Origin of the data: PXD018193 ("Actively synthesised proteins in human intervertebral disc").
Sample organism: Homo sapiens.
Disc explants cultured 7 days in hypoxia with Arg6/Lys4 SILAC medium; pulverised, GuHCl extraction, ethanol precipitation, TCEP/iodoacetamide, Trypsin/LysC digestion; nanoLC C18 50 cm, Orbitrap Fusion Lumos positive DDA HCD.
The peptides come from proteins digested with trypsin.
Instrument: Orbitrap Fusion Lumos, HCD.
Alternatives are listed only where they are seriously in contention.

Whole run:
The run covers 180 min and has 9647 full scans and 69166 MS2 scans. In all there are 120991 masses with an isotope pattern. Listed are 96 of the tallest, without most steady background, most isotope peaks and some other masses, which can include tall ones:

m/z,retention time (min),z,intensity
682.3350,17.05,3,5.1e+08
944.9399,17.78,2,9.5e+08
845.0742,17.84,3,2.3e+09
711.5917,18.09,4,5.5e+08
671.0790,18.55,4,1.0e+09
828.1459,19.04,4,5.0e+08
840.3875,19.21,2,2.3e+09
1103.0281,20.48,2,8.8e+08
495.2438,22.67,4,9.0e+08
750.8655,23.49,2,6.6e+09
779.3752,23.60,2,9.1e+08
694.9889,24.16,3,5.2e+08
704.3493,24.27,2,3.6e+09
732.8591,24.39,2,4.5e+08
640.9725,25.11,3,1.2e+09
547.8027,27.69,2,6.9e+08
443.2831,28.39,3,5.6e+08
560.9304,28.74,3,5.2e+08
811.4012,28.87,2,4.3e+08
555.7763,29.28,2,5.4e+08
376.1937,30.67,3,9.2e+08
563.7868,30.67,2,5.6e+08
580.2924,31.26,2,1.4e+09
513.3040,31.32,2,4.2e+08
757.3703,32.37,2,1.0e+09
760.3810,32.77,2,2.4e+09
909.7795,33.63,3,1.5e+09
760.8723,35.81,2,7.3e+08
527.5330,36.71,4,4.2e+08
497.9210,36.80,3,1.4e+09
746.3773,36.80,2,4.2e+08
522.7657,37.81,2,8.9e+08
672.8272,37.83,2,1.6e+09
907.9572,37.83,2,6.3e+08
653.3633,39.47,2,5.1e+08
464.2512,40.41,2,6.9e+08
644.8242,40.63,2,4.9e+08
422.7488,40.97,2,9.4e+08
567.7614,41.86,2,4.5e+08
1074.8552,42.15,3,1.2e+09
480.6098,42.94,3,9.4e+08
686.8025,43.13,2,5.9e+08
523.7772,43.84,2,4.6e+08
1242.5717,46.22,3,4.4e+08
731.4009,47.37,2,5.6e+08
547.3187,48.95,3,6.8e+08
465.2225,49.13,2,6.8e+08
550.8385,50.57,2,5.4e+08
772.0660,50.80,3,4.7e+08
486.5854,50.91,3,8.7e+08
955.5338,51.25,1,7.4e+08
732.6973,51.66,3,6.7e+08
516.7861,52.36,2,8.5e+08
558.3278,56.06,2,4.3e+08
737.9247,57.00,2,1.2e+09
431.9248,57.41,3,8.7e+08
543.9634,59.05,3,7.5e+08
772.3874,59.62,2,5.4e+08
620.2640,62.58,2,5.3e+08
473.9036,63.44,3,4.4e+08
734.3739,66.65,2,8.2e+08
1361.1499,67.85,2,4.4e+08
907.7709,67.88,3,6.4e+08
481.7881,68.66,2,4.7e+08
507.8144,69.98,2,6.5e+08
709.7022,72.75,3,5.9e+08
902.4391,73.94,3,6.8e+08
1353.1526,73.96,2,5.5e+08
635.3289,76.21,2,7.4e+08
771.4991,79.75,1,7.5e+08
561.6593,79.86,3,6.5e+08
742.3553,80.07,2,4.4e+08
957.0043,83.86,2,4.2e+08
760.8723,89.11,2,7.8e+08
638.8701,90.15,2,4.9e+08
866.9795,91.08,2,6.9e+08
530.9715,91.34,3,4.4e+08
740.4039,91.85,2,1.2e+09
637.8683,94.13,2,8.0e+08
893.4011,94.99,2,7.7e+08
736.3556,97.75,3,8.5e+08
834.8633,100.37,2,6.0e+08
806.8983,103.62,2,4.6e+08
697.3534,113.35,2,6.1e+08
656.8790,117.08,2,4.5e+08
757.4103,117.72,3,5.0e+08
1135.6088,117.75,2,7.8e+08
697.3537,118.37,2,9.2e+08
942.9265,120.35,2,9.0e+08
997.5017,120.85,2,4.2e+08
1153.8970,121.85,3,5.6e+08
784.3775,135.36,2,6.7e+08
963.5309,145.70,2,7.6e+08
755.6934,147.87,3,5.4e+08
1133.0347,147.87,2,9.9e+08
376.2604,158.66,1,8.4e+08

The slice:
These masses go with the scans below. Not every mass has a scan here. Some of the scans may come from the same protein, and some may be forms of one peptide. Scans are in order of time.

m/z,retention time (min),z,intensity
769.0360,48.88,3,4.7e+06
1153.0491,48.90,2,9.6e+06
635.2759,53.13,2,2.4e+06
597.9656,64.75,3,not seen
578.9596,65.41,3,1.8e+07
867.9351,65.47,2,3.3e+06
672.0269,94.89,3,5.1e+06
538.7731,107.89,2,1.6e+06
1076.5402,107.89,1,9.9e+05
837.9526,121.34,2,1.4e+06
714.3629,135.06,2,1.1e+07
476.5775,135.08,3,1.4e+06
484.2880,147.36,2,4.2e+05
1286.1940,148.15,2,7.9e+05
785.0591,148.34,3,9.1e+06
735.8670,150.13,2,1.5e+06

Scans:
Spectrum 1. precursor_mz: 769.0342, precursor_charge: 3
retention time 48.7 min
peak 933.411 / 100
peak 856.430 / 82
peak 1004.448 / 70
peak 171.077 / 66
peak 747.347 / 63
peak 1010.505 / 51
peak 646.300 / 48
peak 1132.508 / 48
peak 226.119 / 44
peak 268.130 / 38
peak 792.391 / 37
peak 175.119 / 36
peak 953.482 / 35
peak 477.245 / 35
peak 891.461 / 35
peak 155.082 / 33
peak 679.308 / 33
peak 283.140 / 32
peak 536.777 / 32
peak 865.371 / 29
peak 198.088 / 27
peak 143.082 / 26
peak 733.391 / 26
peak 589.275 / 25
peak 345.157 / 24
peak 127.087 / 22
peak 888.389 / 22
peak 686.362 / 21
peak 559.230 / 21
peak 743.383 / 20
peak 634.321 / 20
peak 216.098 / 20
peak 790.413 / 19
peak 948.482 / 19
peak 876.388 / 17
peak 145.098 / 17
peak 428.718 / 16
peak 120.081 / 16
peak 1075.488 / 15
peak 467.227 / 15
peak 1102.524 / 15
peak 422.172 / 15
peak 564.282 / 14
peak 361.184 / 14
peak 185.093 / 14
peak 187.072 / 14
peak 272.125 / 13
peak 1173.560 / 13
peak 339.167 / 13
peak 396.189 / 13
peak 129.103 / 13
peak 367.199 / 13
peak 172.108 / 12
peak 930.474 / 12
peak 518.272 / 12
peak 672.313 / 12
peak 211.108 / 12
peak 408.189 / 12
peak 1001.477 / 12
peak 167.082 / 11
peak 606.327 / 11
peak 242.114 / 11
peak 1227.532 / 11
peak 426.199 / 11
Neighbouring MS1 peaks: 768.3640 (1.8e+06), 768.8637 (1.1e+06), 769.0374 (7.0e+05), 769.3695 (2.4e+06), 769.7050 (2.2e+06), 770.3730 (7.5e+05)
Peak labels: 175.12 [y1] | 361.18 [y3] | 589.28 [y5] | 646.30 [y6] | 747.35 [y7] | 876.39 [y8] | 933.41 [y9] | 1004.45 [y10] | 1075.49 [y11] | 1132.51 [y12] | 679.31 [y14(2+)] | 1102.52 [y24(2+)] | 426.20 [b5] | 792.39 [b9] | 891.46 [b10] | 948.48 [b11] | 408.19 [b5-H2O] | 930.47 [b11-H2O] | 268.13 [internal GPP[Oxidation]] | 283.14 [internal GPQ] | 367.20 [internal PP[Oxidation]GV]
Proposed peptide: TGPP[Oxidation]GPP[Oxidation]GVVGPQGAAGETGPMGER
Confidence in the match: 0.50
Other candidates: TGP[Oxidation]PGPP[Oxidation]GVVGPQGAAGETGPMGER [0.15]; none of these [0.35]

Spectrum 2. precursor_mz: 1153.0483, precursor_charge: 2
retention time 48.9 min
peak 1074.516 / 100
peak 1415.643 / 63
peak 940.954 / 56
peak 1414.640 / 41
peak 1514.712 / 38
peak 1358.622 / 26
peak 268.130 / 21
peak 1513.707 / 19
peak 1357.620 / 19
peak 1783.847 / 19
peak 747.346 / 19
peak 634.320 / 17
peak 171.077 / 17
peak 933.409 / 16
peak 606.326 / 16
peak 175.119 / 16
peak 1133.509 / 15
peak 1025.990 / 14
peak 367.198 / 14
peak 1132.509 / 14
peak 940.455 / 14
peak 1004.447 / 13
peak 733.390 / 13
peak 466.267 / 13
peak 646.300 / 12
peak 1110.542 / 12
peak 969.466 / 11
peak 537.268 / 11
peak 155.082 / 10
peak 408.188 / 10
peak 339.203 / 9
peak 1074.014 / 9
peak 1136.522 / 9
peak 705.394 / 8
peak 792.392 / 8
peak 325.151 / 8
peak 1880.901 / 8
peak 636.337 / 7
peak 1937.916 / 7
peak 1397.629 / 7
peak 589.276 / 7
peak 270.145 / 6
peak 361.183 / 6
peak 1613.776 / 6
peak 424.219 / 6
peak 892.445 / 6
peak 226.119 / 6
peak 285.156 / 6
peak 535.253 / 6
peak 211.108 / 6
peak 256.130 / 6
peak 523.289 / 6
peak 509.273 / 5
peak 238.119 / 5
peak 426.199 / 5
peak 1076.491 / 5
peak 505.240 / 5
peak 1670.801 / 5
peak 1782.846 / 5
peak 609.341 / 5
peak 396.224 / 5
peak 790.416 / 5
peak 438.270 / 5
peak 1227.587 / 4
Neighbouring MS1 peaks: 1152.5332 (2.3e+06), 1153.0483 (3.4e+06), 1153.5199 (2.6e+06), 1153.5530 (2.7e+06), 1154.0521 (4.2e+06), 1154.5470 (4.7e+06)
Peak labels: 175.12 [y1] | 361.18 [y3] | 589.28 [y5] | 646.30 [y6] | 747.35 [y7] | 933.41 [y9] | 1004.45 [y10] | 1132.51 [y12] | 1357.62 [y14] | 1414.64 [y15] | 1513.71 [y16] | 1782.85 [y19] | 940.46 [y20(2+)] | 1074.01 [y23(2+)] | 256.13 [b3] | 426.20 [b5] | 792.39 [b9] | 238.12 [b3-H2O] | 408.19 [b5-H2O] | 505.24 [b6-H2O] | 268.13 [internal GPP[Oxidation]] | 270.15 [internal P[Oxidation]GV] | 325.15 [internal GPP[Oxidation]G] | 367.20 [internal PP[Oxidation]GV] | 466.27 [internal PP[Oxidation]GVV] | 523.29 [internal PP[Oxidation]GVVG] | 535.25 [internal PP[Oxidation]GPP[Oxidation]G] | 537.27 [internal P[Oxidation]GPP[Oxidation]GV] | 1133.51 [y12 iso1] | 1358.62 [y14 iso1] | 1415.64 [y15 iso1]
Proposed peptide: TGPP[Oxidation]GPP[Oxidation]GVVGPQGAAGETGPMGER
Confidence in the match: 0.75
Other candidates: none of these [0.25]

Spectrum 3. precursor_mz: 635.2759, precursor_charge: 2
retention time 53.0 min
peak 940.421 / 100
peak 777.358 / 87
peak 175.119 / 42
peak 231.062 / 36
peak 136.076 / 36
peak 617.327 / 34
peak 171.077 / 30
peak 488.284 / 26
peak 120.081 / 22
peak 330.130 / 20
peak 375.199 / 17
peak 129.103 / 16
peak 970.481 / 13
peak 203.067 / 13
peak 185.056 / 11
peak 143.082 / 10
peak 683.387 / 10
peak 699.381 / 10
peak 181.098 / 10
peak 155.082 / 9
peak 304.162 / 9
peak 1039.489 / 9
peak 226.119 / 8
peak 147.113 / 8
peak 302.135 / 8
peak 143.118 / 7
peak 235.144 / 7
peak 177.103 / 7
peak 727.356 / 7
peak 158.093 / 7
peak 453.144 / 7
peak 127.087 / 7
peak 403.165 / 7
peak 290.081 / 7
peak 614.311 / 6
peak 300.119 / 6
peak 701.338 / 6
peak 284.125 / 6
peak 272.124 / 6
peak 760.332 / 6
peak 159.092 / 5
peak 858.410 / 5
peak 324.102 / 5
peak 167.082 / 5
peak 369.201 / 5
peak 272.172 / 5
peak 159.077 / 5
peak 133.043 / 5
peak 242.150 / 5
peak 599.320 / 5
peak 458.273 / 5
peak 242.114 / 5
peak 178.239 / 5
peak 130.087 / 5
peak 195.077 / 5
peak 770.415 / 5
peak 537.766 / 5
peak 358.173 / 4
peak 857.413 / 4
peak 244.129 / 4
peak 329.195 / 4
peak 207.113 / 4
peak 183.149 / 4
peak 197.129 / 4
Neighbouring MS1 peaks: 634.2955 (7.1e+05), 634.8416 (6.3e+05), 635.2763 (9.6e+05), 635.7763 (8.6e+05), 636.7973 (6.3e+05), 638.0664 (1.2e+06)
Peak labels: 175.12 [y1] | 304.16 [y2] | 375.20 [y3] | 488.28 [y4] | 617.33 [y5] | 777.36 [y6] | 940.42 [y7] | 1039.49 [y8] | 231.06 [b2] | 330.13 [b3] | 158.09 [y1-NH3] | 358.17 [y3-NH3] | 599.32 [y5-H2O] | 760.33 [y6-NH3] | 203.07 [a2] | 302.14 [a3] | 290.08 [internal C[Carbamidomethyl]E] | 324.10 [internal YC[Carbamidomethyl]] | 403.17 [internal C[Carbamidomethyl]EL] | 453.14 [internal YC[Carbamidomethyl]E] | 133.04 [immonium C(cam)] | 136.08 [immonium Y]
Proposed peptide: DDVYC[Carbamidomethyl]ELAER
Confidence in the match: 0.99

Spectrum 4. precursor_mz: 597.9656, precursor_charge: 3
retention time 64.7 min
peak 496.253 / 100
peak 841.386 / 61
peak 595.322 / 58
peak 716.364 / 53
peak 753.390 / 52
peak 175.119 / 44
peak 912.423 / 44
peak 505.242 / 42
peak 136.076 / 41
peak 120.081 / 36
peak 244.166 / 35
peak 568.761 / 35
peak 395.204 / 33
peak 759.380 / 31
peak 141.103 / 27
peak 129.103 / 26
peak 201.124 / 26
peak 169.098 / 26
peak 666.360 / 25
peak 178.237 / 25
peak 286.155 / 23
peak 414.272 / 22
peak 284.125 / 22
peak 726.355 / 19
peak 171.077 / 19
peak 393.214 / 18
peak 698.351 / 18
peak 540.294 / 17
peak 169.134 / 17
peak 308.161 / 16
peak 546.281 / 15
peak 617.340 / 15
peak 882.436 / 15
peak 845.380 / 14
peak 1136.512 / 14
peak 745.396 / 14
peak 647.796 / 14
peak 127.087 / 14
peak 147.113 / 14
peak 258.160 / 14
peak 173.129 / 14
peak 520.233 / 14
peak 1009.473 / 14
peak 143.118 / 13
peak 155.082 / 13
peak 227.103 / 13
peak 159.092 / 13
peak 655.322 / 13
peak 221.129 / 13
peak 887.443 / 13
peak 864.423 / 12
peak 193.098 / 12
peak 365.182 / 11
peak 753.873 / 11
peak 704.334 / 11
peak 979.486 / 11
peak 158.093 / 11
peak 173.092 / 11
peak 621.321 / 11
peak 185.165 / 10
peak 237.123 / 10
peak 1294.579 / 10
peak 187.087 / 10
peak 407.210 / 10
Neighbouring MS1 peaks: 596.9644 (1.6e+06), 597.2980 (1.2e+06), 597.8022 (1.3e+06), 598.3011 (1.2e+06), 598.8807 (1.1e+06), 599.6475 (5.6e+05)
Peak labels: 175.12 [y1] | 845.38 [y7] | 520.23 [y8(2+)] | 1136.51 [y9] | 568.76 [y9(2+)] | 1294.58 [y11] | 647.80 [y11(2+)] | 704.33 [y12(2+)] | 753.87 [y13(2+)] | 286.16 [b2] | 158.09 [y1-NH3] | 258.16 [a2] | 136.08 [immonium Y] | 159.09 [immonium W]
Proposed peptide: VWVISAPH[Carbamidomethyl]ASEGYYR
Confidence in the match: 0.75
Other candidates: none of these [0.25]

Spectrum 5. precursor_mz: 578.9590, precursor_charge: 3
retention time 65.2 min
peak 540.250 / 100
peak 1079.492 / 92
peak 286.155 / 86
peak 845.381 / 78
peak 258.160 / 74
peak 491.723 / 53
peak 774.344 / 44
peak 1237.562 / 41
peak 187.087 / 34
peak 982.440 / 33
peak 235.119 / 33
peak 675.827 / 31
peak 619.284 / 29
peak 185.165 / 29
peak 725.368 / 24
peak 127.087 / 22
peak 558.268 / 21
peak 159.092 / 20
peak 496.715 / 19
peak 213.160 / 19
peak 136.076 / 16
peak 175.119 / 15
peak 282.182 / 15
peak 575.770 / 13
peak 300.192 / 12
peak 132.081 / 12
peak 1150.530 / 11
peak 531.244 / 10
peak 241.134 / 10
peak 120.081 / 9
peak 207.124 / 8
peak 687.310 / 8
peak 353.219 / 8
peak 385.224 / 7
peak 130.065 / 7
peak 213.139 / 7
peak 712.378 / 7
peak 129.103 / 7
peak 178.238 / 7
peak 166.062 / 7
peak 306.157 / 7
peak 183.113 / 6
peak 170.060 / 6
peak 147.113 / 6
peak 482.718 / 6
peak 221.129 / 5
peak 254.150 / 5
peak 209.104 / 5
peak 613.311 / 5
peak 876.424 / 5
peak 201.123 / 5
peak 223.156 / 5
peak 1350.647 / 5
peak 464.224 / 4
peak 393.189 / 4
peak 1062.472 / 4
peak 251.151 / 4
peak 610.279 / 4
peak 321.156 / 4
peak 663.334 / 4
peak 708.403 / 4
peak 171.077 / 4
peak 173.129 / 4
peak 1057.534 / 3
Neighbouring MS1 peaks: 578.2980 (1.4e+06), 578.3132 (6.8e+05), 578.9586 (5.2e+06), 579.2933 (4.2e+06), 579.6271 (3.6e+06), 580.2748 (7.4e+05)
Peak labels: 175.12 [y1] | 558.27 [y4] | 687.31 [y5] | 774.34 [y6] | 845.38 [y7] | 982.44 [y8] | 491.72 [y8(2+)] | 1079.49 [y9] | 540.25 [y9(2+)] | 1150.53 [y10] | 575.77 [y10(2+)] | 1237.56 [y11] | 619.28 [y11(2+)] | 1350.65 [y12] | 675.83 [y12(2+)] | 725.37 [y13(2+)] | 286.16 [b2] | 385.22 [b3] | 321.16 [y2-NH3] | 482.72 [y8-H2O(2+)] | 1062.47 [y9-NH3] | 531.24 [y9-H2O(2+)] | 610.28 [y11-H2O(2+)] | 258.16 [a2] | 173.13 [internal IS-CO] | 183.11 [internal IS-H2O] | 185.17 [internal VI-CO] | 201.12 [internal IS] | 207.12 [internal PH-CO] | 209.10 [internal HA] | 213.16 [internal VI] | 235.12 [internal PH] | 282.18 [internal VIS-H2O] | 300.19 [internal VIS] | 306.16 [internal APH] | 393.19 [internal SAPH] | 136.08 [immonium Y] | 159.09 [immonium W]
Proposed peptide: VWVISAPHASEGYYR
Confidence in the match: 0.98

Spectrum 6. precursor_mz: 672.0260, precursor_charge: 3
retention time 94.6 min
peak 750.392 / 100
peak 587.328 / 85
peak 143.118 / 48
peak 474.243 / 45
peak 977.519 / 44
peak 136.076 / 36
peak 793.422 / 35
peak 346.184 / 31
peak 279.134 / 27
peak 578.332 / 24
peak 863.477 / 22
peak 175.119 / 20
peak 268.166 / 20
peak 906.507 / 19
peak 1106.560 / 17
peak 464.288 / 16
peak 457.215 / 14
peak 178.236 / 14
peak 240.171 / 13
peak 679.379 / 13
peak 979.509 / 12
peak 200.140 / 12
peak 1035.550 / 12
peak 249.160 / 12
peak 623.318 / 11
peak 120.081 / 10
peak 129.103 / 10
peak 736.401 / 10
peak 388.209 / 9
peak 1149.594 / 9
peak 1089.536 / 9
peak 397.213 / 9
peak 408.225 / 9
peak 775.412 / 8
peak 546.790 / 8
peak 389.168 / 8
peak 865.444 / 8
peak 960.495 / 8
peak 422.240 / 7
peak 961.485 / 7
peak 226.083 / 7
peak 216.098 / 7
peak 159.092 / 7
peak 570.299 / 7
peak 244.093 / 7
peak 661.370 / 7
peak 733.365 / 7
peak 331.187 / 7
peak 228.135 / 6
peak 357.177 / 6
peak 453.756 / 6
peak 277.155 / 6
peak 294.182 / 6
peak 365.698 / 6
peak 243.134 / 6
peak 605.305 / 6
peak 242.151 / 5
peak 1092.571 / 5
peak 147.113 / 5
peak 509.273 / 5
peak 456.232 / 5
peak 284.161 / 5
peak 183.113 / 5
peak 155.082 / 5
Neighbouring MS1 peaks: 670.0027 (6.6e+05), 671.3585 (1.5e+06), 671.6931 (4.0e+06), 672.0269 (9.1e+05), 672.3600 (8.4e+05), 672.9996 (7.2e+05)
Peak labels: 175.12 [y1] | 906.51 [y7] | 453.76 [y7(2+)] | 679.38 [b6] | 736.40 [b7] | 793.42 [b8] | 397.21 [b8(2+)] | 661.37 [b6-H2O] | 331.19 [b6-H2O(2+)] | 775.41 [b8-H2O] | 388.21 [b8-H2O(2+)] | 136.08 [immonium Y]
Proposed peptide: KPPLQDGGSDIINYIVER
Confidence in the match: 0.80
Other candidates: none of these [0.20]

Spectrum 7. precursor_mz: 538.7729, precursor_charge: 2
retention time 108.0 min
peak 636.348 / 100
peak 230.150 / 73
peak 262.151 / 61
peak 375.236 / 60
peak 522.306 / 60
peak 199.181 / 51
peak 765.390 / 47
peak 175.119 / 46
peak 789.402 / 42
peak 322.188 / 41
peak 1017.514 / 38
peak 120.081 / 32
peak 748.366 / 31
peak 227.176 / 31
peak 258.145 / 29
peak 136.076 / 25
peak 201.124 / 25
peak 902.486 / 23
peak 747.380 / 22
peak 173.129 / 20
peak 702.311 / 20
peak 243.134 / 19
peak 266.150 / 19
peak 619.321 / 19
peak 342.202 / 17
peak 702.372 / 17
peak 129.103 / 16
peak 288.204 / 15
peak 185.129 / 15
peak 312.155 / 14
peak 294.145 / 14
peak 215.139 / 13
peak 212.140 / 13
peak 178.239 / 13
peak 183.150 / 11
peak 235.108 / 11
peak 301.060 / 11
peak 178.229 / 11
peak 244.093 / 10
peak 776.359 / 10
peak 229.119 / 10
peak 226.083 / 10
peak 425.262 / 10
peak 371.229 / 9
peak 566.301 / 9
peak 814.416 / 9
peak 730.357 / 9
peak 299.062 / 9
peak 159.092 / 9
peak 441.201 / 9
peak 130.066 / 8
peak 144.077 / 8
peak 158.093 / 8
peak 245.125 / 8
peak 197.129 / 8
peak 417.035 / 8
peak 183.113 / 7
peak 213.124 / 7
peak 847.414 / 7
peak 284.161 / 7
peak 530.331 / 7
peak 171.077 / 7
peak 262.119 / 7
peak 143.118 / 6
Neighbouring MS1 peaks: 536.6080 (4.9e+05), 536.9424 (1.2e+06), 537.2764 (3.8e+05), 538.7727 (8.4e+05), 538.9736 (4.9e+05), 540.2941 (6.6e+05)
Peak labels: 175.12 [y1] | 262.15 [y2] | 375.24 [y3] | 522.31 [y4] | 636.35 [y5] | 765.39 [y6] | 312.16 [b3] | 441.20 [b4] | 702.31 [b6] | 158.09 [y1-NH3] | 245.13 [y2-NH3] | 619.32 [y5-NH3] | 747.38 [y6-H2O] | 748.37 [y6-NH3] | 294.15 [b3-H2O] | 171.08 [a2] | 284.16 [a3] | 173.13 [internal SL-CO] | 183.11 [internal SL-H2O] | 201.12 [internal SL] | 215.14 [internal LE-CO] | 226.08 [internal EN-H2O] | 243.13 [internal LE] | 244.09 [internal EN] | 262.12 [internal NF] | 120.08 [immonium F]
Proposed peptide: [Gln->pyro-Glu]-QSLENFLSR
Confidence in the match: 0.99

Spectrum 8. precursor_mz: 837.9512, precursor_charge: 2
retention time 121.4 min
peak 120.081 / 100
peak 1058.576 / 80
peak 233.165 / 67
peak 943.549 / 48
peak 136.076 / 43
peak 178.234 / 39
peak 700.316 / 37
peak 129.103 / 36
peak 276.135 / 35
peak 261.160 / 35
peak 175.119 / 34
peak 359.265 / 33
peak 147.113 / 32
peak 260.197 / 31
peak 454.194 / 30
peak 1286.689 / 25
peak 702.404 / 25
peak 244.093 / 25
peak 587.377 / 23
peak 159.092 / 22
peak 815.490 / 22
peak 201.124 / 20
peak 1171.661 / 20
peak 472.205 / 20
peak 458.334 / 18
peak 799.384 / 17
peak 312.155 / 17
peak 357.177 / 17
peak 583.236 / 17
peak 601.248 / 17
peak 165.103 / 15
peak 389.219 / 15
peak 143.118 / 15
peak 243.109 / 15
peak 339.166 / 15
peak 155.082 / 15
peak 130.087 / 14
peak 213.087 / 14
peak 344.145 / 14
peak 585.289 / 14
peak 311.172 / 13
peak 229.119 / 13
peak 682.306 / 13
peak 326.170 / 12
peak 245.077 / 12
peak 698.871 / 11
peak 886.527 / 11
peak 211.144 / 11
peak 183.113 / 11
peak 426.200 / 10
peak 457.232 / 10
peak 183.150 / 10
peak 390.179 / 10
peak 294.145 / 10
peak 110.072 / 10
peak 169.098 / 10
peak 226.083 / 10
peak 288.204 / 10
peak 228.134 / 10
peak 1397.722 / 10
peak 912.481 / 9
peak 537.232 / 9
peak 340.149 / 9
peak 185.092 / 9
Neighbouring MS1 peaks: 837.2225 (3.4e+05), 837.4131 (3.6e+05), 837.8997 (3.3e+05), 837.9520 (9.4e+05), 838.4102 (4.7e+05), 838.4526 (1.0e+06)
Peak labels: 147.11 [y1] | 260.20 [y2] | 359.27 [y3] | 458.33 [y4] | 587.38 [y5] | 702.40 [y6] | 815.49 [y7] | 886.53 [y8] | 943.55 [y9] | 1058.58 [y10] | 1171.66 [y11] | 1286.69 [y12] | 261.16 [b2] | 389.22 [b3] | 129.10 [y1-H2O] | 130.09 [y1-NH3] | 698.87 [y13-H2O(2+)] | 233.17 [a2] | 201.12 [internal N[Deamidated]L-CO] | 229.12 [internal N[Deamidated]L] | 244.09 [internal QN[Deamidated]] | 245.08 [internal DE] | 276.14 [internal FQ] | 344.15 [internal N[Deamidated]LN[Deamidated]] | 357.18 [internal QN[Deamidated]L] | 457.23 [internal LDEV] | 472.21 [internal QN[Deamidated]LN[Deamidated]] | 120.08 [immonium F]
Proposed peptide: IFQN[Deamidated]LN[Deamidated]GALDEVVLK
Confidence in the match: 0.99

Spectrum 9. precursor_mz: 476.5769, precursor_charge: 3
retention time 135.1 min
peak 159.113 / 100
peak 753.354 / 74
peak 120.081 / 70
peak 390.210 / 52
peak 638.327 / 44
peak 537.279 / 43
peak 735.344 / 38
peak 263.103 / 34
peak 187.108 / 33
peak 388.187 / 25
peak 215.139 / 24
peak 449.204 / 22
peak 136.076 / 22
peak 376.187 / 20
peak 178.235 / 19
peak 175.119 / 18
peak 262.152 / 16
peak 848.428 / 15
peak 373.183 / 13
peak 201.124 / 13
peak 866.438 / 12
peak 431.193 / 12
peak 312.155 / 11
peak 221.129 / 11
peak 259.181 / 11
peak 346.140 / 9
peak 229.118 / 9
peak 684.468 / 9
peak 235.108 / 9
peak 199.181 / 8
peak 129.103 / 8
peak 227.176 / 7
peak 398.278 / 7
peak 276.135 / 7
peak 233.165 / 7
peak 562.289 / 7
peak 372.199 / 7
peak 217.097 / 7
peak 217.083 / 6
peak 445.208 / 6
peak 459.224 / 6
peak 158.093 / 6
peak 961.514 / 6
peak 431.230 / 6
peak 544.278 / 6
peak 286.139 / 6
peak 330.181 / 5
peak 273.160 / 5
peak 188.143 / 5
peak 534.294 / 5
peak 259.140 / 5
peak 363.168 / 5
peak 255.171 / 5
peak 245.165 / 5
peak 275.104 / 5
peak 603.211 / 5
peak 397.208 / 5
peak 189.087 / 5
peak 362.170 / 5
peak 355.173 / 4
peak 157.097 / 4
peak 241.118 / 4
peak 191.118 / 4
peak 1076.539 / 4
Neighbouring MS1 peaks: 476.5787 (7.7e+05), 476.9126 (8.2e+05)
Peak labels: 175.12 [y1] | 262.15 [y2] | 390.21 [y3] | 537.28 [y4] | 638.33 [y5] | 753.35 [y6] | 866.44 [y7] | 187.11 [b2] | 449.20 [b4] | 562.29 [b5] | 158.09 [y1-NH3] | 372.20 [y3-H2O] | 373.18 [y3-NH3] | 735.34 [y6-H2O] | 848.43 [y7-H2O] | 961.51 [y8-H2O] | 1076.54 [y9-H2O] | 431.19 [b4-H2O] | 544.28 [b5-H2O] | 159.11 [a2] | 534.29 [a5] | 189.09 [internal DT-CO] | 199.18 [internal LI-CO] | 201.12 [internal DL-CO] | 217.08 [internal DT] | 227.18 [internal LI] | 229.12 [internal DL] | 235.11 [internal FD-CO] | 263.10 [internal FD] | 276.14 [internal FQ] | 362.17 [internal VFD] | 363.17 [internal FQS] | 376.19 [internal FDL] | 120.08 [immonium F]
Proposed peptide: SVFDLIDTFQSR
Confidence in the match: 0.99

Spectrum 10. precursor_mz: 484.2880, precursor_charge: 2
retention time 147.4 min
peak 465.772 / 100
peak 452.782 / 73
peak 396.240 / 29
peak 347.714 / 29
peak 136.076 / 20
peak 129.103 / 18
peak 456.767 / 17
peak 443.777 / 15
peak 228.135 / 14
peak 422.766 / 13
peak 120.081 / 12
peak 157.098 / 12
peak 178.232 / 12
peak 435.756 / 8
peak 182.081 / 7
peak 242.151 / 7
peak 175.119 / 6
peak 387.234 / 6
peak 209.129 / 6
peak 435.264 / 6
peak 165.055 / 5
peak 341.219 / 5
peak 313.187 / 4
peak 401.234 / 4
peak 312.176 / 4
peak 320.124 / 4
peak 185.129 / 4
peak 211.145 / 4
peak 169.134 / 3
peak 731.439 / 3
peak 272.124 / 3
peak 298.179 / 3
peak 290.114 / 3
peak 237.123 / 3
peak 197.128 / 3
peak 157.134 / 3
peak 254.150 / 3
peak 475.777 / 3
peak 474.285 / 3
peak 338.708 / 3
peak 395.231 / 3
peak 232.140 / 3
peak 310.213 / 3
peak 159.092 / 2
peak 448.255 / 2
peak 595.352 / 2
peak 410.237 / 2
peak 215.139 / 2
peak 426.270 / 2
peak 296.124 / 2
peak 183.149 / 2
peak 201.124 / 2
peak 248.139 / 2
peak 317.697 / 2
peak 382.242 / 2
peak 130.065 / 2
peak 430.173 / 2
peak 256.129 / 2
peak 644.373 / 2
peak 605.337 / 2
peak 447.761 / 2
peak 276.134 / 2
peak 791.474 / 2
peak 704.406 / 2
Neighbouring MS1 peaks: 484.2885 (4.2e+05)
Peak labels: nothing assigned
Proposed peptide: none found

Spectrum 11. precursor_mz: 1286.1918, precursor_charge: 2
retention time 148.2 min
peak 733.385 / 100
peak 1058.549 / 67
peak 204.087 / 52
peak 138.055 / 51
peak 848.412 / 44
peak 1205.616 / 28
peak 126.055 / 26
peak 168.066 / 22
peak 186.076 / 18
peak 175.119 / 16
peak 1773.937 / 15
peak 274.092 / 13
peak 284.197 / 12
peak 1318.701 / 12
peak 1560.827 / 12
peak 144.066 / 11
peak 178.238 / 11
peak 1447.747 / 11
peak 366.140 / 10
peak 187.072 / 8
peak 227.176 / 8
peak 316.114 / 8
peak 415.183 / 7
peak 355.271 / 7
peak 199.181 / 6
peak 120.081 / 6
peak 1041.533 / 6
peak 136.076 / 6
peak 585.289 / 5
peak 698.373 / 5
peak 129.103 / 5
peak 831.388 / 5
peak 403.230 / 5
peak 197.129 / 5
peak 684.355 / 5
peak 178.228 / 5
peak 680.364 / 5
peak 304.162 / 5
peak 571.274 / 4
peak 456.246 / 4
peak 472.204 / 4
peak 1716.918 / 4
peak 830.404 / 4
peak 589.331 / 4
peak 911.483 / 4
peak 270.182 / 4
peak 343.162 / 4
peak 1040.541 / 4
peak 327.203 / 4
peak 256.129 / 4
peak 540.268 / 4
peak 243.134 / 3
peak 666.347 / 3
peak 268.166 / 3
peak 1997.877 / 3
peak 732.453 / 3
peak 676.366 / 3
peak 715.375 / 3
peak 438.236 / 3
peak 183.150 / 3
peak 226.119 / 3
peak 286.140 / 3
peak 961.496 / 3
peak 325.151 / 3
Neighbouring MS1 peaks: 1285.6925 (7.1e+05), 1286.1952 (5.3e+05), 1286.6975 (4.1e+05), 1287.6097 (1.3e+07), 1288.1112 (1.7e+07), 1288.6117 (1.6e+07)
Peak labels: 175.12 [y1] | 304.16 [y2] | 403.23 [y3] | 589.33 [y5] | 676.37 [y6] | 733.39 [y7] | 848.41 [y8] | 961.50 [y9] | 1058.55 [y10] | 1205.62 [y11] | 1318.70 [y12] | 1447.75 [y13] | 1560.83 [y14] | 1716.92 [y16] | 1773.94 [y17] | 227.18 [b2] | 284.20 [b3] | 698.37 [b7] | 911.48 [b10] | 715.38 [y7-H2O] | 830.40 [y8-H2O] | 831.39 [y8-NH3] | 1040.54 [y10-H2O] | 680.36 [b7-H2O] | 199.18 [a2] | 187.07 [internal GE] | 243.13 [internal LE] | 270.18 [internal LGV] | 286.14 [internal VGE] | 316.11 [internal GEE] | 327.20 [internal LGVG] | 343.16 [internal GVGE] | 415.18 [internal VGEE] | 120.08 [immonium F]
Proposed peptide: LLGVGEEVGGVLELFPIN[Deamidated]GSSVVER isolated at M+1
Confidence in the match: 0.90

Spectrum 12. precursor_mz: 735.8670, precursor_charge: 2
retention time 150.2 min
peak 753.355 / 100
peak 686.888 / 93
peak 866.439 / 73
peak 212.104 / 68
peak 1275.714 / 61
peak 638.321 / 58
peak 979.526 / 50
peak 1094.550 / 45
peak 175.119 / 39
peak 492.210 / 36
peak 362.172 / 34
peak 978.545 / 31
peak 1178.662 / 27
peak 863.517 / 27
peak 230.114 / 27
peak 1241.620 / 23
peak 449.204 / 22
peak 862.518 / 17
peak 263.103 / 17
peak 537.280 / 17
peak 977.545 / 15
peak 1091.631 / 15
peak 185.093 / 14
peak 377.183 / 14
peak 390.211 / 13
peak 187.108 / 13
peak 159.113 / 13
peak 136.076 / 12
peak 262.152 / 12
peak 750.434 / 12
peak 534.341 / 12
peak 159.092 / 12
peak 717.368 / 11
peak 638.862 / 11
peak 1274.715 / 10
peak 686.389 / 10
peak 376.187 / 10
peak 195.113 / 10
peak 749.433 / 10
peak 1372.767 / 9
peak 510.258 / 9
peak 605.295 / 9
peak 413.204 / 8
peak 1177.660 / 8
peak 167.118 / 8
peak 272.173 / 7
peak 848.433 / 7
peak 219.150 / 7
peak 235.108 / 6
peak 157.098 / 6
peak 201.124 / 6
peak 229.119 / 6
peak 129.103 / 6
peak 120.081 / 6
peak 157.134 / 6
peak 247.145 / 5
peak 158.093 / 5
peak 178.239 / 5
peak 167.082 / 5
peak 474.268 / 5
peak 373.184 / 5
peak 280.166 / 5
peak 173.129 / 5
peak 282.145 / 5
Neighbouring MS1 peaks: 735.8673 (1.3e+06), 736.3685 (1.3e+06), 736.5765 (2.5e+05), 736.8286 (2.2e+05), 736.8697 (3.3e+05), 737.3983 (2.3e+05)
Against scan 9, the neutral mass is about 43.01 Da heavier. The peaks in common include that scan's y1, y2, y3, y4, y5, y6 and y7. Moved by the same mass: scan 9's b2 to 230.11, b4 to 492.21, b5 to 605.30.
Peak labels: 175.12 [y1] | 262.15 [y2] | 390.21 [y3] | 537.28 [y4] | 638.32 [y5] | 753.36 [y6] | 866.44 [y7] | 979.53 [y8] | 1094.55 [y9] | 1241.62 [y10] | 230.11 [b2] | 377.18 [b3] | 492.21 [b4] | 605.30 [b5] | 158.09 [y1-NH3] | 373.18 [y3-NH3] | 848.43 [y7-H2O] | 212.10 [b2-H2O] | 201.12 [internal DL-CO] | 219.15 [internal VF-CO] | 229.12 [internal DL] | 235.11 [internal FD-CO] | 247.15 [internal VF] | 263.10 [internal FD] | 362.17 [internal VFD] | 376.19 [internal FDL] | 120.08 [immonium F]
Proposed peptide: [Carbamyl]-SVFDLIDTFQSR
Confidence in the match: 0.90

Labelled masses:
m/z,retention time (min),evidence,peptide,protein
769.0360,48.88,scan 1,TGPP[Oxidation]GPP[Oxidation]GVVGPQGAAGETGPMGER (uncertain),"COL11A2, if the peptide is right"
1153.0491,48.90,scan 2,TGPP[Oxidation]GPP[Oxidation]GVVGPQGAAGETGPMGER (uncertain),"COL11A2, if the peptide is right"
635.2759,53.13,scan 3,DDVYC[Carbamidomethyl]ELAER,CCDC80
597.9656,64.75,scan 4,VWVISAPH[Carbamidomethyl]ASEGYYR (uncertain),"CCDC80, if the peptide is right"
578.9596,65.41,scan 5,VWVISAPHASEGYYR,CCDC80
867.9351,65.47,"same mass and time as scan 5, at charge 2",VWVISAPHASEGYYR,CCDC80
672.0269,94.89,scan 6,KPPLQDGGSDIINYIVER (uncertain),"TTN, if the peptide is right"
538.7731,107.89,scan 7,[Gln->pyro-Glu]-QSLENFLSR,CCDC80
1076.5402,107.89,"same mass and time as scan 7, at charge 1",[Gln->pyro-Glu]-QSLENFLSR,CCDC80
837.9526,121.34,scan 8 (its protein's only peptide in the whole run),IFQN[Deamidated]LN[Deamidated]GALDEVVLK,PLOD3 (rests on one peptide)
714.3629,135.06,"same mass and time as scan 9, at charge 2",SVFDLIDTFQSR,CCDC80
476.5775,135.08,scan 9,SVFDLIDTFQSR,CCDC80
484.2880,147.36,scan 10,unknown,-
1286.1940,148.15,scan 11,LLGVGEEVGGVLELFPIN[Deamidated]GSSVVER isolated at M+1,CCDC80
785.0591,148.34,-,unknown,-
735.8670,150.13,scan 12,[Carbamyl]-SVFDLIDTFQSR,CCDC80

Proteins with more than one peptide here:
- Scans 3, 5, 7, 9, 11 and 12: 5 peptides of Coiled-coil domain-containing protein 80 (CCDC80, Q76M96). These scans cover residues 151-165, 173-182, 735-746, 766-774 and 818-842 of its 950 residues. Scan 4 may belong here too.